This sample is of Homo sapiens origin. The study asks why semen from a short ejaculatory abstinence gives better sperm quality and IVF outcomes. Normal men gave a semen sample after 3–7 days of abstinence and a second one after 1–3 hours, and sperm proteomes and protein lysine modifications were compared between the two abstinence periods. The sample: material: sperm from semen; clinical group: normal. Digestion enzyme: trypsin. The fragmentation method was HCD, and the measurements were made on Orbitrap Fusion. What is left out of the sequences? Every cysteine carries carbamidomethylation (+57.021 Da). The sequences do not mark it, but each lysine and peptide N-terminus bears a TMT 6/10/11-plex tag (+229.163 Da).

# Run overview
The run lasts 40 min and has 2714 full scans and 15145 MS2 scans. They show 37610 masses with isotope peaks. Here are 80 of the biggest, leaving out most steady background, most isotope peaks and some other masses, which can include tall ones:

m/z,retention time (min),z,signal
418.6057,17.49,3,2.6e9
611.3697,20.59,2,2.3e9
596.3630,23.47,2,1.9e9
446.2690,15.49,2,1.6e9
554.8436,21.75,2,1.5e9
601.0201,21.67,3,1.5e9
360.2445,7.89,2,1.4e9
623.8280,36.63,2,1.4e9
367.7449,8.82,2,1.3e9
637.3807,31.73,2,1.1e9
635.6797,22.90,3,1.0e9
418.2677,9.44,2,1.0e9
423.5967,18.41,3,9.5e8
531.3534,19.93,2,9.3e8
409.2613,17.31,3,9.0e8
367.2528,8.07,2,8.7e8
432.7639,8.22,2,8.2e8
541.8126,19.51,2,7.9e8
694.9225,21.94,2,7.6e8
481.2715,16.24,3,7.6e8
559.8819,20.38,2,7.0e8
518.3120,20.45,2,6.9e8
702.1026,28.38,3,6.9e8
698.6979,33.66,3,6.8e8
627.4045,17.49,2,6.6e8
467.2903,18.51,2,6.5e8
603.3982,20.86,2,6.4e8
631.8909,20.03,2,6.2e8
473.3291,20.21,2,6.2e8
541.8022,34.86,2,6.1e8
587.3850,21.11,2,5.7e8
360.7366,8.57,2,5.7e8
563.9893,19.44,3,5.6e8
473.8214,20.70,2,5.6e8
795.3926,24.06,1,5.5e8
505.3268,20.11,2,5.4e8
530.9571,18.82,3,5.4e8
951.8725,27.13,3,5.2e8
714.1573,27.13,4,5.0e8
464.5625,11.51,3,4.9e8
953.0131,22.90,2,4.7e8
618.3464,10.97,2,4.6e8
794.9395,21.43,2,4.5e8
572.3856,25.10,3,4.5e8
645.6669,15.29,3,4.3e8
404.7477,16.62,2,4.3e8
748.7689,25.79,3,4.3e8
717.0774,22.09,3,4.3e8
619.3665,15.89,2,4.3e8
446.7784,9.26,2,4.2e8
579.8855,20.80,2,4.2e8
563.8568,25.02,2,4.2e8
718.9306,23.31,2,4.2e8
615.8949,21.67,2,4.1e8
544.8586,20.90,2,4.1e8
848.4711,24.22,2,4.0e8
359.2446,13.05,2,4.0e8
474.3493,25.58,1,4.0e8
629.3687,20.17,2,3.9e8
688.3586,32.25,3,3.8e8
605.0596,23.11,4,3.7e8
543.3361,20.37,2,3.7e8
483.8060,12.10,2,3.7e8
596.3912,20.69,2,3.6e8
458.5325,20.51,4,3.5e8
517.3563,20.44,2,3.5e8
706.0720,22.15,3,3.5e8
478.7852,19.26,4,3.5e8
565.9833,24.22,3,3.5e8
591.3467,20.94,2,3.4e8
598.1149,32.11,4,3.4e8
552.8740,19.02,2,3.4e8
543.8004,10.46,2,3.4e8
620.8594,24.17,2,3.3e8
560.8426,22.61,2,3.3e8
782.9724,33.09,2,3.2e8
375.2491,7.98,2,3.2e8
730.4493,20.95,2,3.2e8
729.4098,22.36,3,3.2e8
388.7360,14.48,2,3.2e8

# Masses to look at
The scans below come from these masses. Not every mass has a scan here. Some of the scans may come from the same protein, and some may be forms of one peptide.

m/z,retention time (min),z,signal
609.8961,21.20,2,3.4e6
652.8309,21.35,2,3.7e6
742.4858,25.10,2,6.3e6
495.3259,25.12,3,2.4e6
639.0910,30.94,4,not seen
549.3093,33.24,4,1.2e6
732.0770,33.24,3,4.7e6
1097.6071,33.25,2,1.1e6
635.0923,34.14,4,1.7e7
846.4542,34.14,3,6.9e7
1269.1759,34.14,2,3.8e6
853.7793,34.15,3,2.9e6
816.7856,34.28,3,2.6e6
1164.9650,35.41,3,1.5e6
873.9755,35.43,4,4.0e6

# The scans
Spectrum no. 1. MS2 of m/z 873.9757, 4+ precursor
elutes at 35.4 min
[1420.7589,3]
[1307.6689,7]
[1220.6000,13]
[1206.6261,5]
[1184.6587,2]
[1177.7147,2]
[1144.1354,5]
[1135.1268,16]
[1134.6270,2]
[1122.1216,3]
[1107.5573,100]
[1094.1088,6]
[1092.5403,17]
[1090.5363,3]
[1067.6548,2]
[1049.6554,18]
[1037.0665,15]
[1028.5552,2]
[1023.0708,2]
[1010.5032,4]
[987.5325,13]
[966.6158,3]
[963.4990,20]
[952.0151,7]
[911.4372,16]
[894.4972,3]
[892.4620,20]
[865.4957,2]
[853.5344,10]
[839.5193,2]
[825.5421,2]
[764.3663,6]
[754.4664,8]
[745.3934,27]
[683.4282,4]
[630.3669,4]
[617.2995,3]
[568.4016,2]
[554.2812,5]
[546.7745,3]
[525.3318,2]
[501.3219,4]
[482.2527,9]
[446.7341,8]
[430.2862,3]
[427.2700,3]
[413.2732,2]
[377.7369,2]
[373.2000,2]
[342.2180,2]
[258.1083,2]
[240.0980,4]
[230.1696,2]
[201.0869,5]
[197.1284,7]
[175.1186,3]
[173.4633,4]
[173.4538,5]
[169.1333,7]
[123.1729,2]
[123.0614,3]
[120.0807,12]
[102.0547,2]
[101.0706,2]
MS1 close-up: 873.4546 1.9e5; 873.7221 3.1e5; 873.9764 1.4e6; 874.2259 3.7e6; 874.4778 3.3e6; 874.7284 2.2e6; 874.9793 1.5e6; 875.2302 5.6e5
Peak assignments: 175.1186 [y1], 617.2995 [y5], 764.3663 [y6], 911.4372 [y7], 1010.5032 [y8], 1107.5573 [y9], 554.2812 [y9++], 1206.6261 [y10], 1307.6689 [y11], 1420.7589 [y12], 430.2862 [b2], 501.3219 [b3], 630.3669 [b4], 745.3934 [b5], 892.4620 [b6], 963.4990 [b7], 1092.5403 [b8], 1220.6000 [b9], 894.4972 [b12++], 952.0151 [b13++], 987.5325 [b14++], 1037.0665 [b15++], 1144.1354 [b17++], 1090.5363 [y9-NH3], 1023.0708 [y16-H2O++], 1028.5552 [b15-NH3++], 1135.1268 [b17-H2O++], 1184.6587 [b18-H2O++], 169.1333 [internal VP-CO], 197.1284 [internal VP], 201.0869 [internal AE], 240.0980 [internal EQ-H2O], 258.1083 [internal EQ], 413.2732 [internal VITV], 568.4016 [internal PIK], 683.4282 [internal PIKD], 754.4664 [internal PIKDA], 853.5344 [internal PIKDAV], 101.0706 [imm(Q)], 102.0547 [imm(E)], 120.0807 [imm(F)], 230.1696 [intact tag]
Top candidate: SLAEDFAEQPIKDAVITVPVFFNQAER, probability 99%

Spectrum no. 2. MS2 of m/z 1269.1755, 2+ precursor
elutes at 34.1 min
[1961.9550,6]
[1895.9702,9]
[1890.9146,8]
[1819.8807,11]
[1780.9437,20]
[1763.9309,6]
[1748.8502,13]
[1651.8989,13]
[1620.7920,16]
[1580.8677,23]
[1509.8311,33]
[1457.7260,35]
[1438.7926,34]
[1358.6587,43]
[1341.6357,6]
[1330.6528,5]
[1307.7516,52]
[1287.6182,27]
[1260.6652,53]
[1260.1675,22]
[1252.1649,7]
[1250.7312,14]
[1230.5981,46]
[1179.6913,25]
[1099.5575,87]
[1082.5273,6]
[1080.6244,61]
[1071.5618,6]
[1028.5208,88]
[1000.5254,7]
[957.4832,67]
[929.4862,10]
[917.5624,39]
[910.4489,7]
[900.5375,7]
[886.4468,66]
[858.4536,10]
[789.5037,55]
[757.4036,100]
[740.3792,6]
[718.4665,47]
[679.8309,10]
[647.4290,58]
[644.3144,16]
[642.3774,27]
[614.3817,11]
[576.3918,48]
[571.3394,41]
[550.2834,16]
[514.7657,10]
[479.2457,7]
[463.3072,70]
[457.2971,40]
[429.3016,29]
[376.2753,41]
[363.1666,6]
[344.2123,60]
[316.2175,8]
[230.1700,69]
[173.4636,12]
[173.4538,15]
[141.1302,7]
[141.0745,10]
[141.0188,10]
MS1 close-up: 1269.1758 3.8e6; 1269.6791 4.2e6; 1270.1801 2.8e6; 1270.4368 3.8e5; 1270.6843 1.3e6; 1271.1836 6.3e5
Peak assignments: 376.2753 [y1], 463.3072 [y2], 576.3918 [y3], 647.4290 [y4], 718.4665 [y5], 789.5037 [y6], 917.5624 [y7], 1080.6244 [y8], 1179.6913 [y9], 1250.7312 [y10], 1307.7516 [y11], 1438.7926 [y12], 1509.8311 [y13], 1580.8677 [y14], 1651.8989 [y15], 1780.9437 [y16], 1895.9702 [y17], 344.2123 [b1], 457.2971 [b2], 571.3394 [b3], 642.3774 [b4], 757.4036 [b5], 886.4468 [b6], 957.4832 [b7], 1028.5208 [b8], 1099.5575 [b9], 1230.5981 [b10], 1287.6182 [b11], 1358.6587 [b12], 1457.7260 [b13], 1620.7920 [b14], 1748.8502 [b15], 1819.8807 [b16], 1890.9146 [b17], 1961.9550 [b18], 900.5375 [y7-NH3], 1763.9309 [y16-NH3], 740.3792 [b5-NH3], 1082.5273 [b9-NH3], 1341.6357 [b12-NH3], 316.2175 [a1], 429.3016 [a2], 614.3817 [a4], 858.4536 [a6], 929.4862 [a7], 1000.5254 [a8], 1071.5618 [a9], 1330.6528 [a12], 1260.1675 [precursor-H2O++], 1260.6652 [precursor-NH3++], 363.1666 [internal YQA], 230.1700 [intact tag]
Top candidate: NINADEAAAMGAVYQAAALSK, probability 99%

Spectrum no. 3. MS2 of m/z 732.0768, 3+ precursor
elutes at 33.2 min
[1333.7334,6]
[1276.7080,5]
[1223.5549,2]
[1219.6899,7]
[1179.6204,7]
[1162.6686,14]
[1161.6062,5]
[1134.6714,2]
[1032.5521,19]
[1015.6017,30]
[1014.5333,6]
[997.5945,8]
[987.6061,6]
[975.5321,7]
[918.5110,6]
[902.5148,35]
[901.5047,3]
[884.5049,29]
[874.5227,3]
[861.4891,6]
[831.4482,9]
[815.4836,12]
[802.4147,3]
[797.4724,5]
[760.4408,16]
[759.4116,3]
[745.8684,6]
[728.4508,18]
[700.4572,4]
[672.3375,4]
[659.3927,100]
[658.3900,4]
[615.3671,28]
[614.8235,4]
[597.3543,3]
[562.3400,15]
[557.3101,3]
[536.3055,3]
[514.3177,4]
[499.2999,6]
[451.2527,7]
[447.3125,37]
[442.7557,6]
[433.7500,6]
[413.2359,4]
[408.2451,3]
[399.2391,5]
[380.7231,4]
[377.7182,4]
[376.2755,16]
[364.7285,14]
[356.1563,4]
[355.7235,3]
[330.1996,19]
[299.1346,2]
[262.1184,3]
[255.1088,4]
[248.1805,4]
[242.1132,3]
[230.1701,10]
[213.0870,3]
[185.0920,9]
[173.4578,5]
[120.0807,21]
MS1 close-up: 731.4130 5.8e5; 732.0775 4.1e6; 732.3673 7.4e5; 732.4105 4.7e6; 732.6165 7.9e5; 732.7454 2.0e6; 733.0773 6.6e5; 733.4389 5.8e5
Peak assignments: 376.2755 [y1], 447.3125 [y2], 562.3400 [y3], 659.3927 [y4], 330.1996 [y4++], 760.4408 [y5], 380.7231 [y5++], 861.4891 [y6], 918.5110 [y7], 975.5321 [y8], 1032.5521 [y9], 1179.6204 [y10], 514.3177 [b3], 615.3671 [b4], 728.4508 [b5], 815.4836 [b6], 902.5148 [b7], 1015.6017 [b8], 1162.6686 [b9], 1219.6899 [b10], 1276.7080 [b11], 1333.7334 [b12], 1014.5333 [y9-H2O], 1161.6062 [y10-H2O], 597.3543 [b4-H2O], 797.4724 [b6-H2O], 884.5049 [b7-H2O], 997.5945 [b8-H2O], 700.4572 [a5], 874.5227 [a7], 987.6061 [a8], 1134.6714 [a9], 185.0920 [internal PD-CO], 213.0870 [internal PD], 262.1184 [internal FGG], 120.0807 [imm(F)], 230.1701 [intact tag]
Top candidate: LGNTISSLFGGGTTPDAK, probability 99%

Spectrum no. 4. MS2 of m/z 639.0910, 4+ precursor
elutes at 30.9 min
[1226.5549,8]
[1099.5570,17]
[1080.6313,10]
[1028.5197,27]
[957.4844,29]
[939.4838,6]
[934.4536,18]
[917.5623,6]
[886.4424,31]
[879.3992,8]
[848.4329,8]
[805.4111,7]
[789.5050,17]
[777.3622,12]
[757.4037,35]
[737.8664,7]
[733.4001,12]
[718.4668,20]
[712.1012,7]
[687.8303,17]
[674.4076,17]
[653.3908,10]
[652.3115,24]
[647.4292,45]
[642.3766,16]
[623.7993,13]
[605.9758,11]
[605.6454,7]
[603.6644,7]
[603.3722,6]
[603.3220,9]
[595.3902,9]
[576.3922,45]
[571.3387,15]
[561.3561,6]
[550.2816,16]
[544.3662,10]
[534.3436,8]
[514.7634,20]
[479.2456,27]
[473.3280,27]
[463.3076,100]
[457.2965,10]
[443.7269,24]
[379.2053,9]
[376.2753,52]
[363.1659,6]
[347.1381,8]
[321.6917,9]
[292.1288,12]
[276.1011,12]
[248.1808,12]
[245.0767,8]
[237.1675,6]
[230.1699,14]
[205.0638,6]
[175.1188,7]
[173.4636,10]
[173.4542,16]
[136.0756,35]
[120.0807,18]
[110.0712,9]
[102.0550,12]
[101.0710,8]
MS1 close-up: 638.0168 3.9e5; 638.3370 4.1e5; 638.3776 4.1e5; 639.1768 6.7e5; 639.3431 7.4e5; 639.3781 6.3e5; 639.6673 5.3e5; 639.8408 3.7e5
Against scan 2, the neutral mass is about 16.00 Da heavier. Recurring here: that scan's y1, y2, y3, y4, y5, y6, y7 and y8.
Peak assignments: 376.2753 [y1], 463.3076 [y2], 576.3922 [y3], 647.4292 [y4], 718.4668 [y5], 789.5050 [y6], 917.5623 [y7], 1080.6313 [y8], 457.2965 [b2], 571.3387 [b3], 642.3766 [b4], 757.4037 [b5], 886.4424 [b6], 957.4844 [b7], 1028.5197 [b8], 1099.5570 [b9], 205.0638 [internal M(ox)G], 245.0767 [internal DE], 276.1011 [internal AM(ox)G], 292.1288 [internal YQ], 347.1381 [internal AAM(ox)G], 363.1659 [internal YQA], 101.0710 [imm(Q)], 102.0550 [imm(E)], 136.0756 [imm(Y)], 230.1699 [intact tag]
Top candidate: NINADEAAAM(ox)GAVYQAAALSK, probability 99%

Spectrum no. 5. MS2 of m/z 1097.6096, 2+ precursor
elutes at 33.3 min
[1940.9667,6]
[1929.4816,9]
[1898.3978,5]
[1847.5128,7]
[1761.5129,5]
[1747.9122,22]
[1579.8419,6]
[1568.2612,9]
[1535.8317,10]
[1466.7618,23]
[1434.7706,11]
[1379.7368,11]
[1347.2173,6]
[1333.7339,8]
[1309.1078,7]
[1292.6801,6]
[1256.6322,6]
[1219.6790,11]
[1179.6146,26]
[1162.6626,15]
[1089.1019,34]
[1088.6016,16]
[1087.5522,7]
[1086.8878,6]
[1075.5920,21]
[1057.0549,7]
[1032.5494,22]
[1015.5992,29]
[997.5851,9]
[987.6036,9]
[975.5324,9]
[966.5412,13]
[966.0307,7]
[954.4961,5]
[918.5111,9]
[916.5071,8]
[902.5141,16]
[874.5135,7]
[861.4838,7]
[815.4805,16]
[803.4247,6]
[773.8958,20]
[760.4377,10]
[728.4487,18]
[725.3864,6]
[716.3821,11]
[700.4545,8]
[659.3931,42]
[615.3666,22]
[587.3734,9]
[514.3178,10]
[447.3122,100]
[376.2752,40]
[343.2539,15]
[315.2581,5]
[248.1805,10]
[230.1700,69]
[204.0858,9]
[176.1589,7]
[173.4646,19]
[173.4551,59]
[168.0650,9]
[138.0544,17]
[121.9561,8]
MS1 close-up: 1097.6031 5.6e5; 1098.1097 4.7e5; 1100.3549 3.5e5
Same neutral mass as scan 3, in a different charge state and at about the same time. Shared peaks include that scan's y2, y4, y5, y6, y7, y8, y9 and y10.
Peak assignments: 376.2752 [y1], 447.3122 [y2], 659.3931 [y4], 760.4377 [y5], 861.4838 [y6], 918.5111 [y7], 975.5324 [y8], 1032.5494 [y9], 1179.6146 [y10], 1379.7368 [y12], 1466.7618 [y13], 1579.8419 [y14], 343.2539 [b1], 514.3178 [b3], 615.3666 [b4], 728.4487 [b5], 815.4805 [b6], 902.5141 [b7], 1015.5992 [b8], 1162.6626 [b9], 1219.6790 [b10], 1333.7339 [b12], 1434.7706 [b13], 1535.8317 [b14], 1747.9122 [b16], 997.5851 [b8-H2O], 315.2581 [a1], 587.3734 [a4], 700.4545 [a5], 874.5135 [a7], 987.6036 [a8], 1088.6016 [precursor-H2O++], 1089.1019 [precursor-NH3++], 230.1700 [intact tag]
Top candidate: LGNTISSLFGGGTTPDAK, probability 99%

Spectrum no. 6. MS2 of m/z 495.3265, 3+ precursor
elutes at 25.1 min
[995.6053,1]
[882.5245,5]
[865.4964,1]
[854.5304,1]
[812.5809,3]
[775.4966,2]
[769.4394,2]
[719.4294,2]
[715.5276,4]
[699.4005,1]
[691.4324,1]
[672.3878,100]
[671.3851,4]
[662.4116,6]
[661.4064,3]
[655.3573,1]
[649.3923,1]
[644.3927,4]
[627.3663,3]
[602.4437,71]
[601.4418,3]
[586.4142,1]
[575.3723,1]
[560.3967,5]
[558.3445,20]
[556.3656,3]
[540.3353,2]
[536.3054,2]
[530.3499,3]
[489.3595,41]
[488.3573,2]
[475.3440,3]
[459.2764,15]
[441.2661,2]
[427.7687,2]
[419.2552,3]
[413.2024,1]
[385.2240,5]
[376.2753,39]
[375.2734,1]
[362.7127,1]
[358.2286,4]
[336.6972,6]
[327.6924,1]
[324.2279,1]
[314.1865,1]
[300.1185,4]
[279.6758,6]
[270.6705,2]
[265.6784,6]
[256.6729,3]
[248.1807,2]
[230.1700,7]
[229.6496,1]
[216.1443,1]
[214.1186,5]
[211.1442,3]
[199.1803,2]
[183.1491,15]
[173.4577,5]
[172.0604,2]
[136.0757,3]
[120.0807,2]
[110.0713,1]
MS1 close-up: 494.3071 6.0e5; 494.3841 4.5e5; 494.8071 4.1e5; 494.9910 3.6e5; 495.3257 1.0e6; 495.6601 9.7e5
Peak assignments: 376.2753 [y1], 489.3595 [y2], 602.4437 [y3], 715.5276 [y4], 812.5809 [y5], 358.2286 [b1], 459.2764 [b2], 558.3445 [b3], 672.3878 [b4], 769.4394 [b5], 882.5245 [b6], 995.6053 [b7], 441.2661 [b2-H2O], 540.3353 [b3-H2O], 655.3573 [b4-NH3], 865.4964 [b6-NH3], 530.3499 [a3], 644.3927 [a4], 854.5304 [a6], 183.1491 [internal PI-CO], 211.1442 [internal PI], 214.1186 [internal VN], 324.2279 [internal PIL], 230.1700 [intact tag]
Top candidate: QTVNPILIK, probability 99%

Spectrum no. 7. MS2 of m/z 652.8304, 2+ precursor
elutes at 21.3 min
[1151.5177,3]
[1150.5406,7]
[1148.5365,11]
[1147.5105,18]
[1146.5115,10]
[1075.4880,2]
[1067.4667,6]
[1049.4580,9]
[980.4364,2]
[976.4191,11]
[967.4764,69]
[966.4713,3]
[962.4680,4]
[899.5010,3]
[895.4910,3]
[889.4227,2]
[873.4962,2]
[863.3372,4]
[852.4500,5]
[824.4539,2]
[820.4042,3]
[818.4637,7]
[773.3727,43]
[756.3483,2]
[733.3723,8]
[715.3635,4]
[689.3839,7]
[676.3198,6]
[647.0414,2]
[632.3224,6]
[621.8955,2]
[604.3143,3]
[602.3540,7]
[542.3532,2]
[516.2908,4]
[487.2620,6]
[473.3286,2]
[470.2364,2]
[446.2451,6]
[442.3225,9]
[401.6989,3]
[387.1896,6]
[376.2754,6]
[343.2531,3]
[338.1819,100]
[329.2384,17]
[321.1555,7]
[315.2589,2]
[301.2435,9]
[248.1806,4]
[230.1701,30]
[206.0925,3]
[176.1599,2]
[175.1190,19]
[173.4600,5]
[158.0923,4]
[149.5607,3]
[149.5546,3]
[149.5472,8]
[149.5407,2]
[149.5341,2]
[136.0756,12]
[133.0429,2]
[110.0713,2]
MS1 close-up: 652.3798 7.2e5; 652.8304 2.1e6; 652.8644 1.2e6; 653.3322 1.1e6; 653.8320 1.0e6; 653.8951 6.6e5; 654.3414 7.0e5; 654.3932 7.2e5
Peak assignments: 175.1190 [y1], 338.1819 [y2], 863.3372 [y6], 976.4191 [y7], 329.2384 [b1], 442.3225 [b2], 602.3540 [b3], 689.3839 [b4], 852.4500 [b5], 967.4764 [b6], 158.0923 [y1-NH3], 321.1555 [y2-NH3], 301.2435 [a1], 824.4539 [a5], 133.0429 [imm(C(cam))], 136.0756 [imm(Y)], 230.1701 [intact tag]
Top candidate: VLCSYDYR, probability 99%
Likely co-fragmented peptide: LAQFEPSQR, 2+, precursor 652.86. Ions: 487.2620 [y4], 542.3532 [b3], 818.4637 [b5], 962.4680 [y8]

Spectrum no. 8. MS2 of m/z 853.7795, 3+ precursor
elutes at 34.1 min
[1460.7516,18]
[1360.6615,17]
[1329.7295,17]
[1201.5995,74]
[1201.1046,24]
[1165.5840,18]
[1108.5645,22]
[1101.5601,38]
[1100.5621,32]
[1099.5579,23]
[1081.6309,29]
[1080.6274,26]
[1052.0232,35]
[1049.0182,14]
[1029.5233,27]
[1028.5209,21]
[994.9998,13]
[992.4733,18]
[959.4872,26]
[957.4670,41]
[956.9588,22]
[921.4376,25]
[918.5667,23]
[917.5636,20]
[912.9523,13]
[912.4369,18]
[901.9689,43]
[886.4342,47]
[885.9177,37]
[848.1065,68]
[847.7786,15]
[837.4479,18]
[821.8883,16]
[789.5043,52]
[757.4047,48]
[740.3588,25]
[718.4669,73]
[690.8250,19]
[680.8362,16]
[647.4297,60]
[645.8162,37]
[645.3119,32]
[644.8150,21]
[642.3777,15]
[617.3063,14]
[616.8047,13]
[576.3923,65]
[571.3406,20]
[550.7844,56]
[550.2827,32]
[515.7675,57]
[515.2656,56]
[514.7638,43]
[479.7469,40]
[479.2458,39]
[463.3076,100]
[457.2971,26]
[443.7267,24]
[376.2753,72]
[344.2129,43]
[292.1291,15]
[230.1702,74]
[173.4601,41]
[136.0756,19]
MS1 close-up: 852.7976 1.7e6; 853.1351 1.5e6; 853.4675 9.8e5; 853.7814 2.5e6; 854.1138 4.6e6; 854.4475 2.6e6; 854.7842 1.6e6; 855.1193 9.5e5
Peak assignments: none made
Top candidate: no confident match

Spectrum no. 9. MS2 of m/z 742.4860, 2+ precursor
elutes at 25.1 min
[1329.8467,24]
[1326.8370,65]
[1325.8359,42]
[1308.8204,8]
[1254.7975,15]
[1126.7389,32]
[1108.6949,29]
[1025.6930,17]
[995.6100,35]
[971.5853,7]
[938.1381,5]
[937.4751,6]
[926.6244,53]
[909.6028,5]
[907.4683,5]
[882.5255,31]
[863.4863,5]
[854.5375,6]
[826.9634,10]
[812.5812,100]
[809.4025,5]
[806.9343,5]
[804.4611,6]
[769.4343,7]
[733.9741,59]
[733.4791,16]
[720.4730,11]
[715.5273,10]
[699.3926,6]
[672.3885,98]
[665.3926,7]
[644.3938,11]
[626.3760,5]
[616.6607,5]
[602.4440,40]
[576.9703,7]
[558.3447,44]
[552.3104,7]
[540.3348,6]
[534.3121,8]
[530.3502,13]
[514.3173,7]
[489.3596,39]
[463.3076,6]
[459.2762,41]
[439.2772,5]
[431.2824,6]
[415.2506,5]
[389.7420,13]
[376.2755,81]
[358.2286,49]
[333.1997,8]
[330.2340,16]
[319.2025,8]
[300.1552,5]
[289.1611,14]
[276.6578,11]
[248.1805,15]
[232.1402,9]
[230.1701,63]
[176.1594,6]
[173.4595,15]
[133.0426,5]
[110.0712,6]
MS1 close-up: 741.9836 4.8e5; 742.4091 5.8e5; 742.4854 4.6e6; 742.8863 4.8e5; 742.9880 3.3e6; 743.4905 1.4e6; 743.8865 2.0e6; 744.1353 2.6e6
The same neutral mass as scan 6, in a different charge state and at about the same time. Recurring here: scan 6's b5, b6, b7, y1, y2, y3, y4 and y5.
Peak assignments: 376.2755 [y1], 489.3596 [y2], 602.4440 [y3], 715.5273 [y4], 812.5812 [y5], 926.6244 [y6], 1025.6930 [y7], 1126.7389 [y8], 358.2286 [b1], 459.2762 [b2], 558.3447 [b3], 672.3885 [b4], 769.4343 [b5], 882.5255 [b6], 995.6100 [b7], 1108.6949 [b8], 909.6028 [y6-NH3], 540.3348 [b3-H2O], 330.2340 [a1], 431.2824 [a2], 530.3502 [a3], 644.3938 [a4], 733.4791 [precursor-H2O++], 733.9741 [precursor-NH3++], 230.1701 [intact tag]
Top candidate: QTVNPILIK, probability 99%

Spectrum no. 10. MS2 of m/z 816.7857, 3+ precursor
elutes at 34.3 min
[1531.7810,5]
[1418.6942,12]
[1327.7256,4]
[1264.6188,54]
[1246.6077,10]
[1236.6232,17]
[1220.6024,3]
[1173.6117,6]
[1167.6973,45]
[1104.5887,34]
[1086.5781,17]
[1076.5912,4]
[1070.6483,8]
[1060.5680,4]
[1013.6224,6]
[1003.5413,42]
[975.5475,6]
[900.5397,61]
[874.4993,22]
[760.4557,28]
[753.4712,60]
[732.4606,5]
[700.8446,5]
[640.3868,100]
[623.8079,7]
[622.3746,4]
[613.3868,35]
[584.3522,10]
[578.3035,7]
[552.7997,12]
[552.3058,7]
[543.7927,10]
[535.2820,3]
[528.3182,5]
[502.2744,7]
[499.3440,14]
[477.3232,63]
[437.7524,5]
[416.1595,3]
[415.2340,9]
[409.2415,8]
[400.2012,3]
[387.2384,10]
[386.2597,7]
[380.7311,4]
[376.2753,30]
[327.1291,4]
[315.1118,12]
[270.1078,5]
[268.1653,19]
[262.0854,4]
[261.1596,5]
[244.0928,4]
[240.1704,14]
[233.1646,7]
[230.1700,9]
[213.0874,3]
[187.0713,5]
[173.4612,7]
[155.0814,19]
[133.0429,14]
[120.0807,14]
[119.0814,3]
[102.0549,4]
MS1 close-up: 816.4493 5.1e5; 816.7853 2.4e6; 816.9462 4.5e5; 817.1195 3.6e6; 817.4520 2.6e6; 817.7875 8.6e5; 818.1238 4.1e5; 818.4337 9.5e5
Peak assignments: none made
Top candidate: unidentified

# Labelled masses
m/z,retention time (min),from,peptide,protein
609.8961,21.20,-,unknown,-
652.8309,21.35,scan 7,VLCSYDYR,DNAJC13
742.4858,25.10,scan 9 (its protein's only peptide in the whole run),QTVNPILIK,SLC26A2 (rests on one peptide)
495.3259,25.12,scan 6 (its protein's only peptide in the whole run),QTVNPILIK,SLC26A2 (rests on one peptide)
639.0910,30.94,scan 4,NINADEAAAM(ox)GAVYQAAALSK,HYOU1
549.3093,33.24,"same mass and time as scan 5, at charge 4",LGNTISSLFGGGTTPDAK,HYOU1
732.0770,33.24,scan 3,LGNTISSLFGGGTTPDAK,HYOU1
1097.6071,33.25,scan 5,LGNTISSLFGGGTTPDAK,HYOU1
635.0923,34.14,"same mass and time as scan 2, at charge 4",NINADEAAAMGAVYQAAALSK,HYOU1
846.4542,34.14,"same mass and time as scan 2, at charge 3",NINADEAAAMGAVYQAAALSK,HYOU1
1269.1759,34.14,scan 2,NINADEAAAMGAVYQAAALSK,HYOU1
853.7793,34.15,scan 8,unknown,-
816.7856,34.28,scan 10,unknown,-
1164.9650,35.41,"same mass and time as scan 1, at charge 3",SLAEDFAEQPIKDAVITVPVFFNQAER,HYOU1
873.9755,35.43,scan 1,SLAEDFAEQPIKDAVITVPVFFNQAER,HYOU1

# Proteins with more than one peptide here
- Scans 1, 2, 3, 4 and 5: 3 peptides of Hypoxia up-regulated protein 1 (HYOU1, Q9Y4L1). These scans cover residues 159-185, 408-428 and 577-594 of its 999 residues.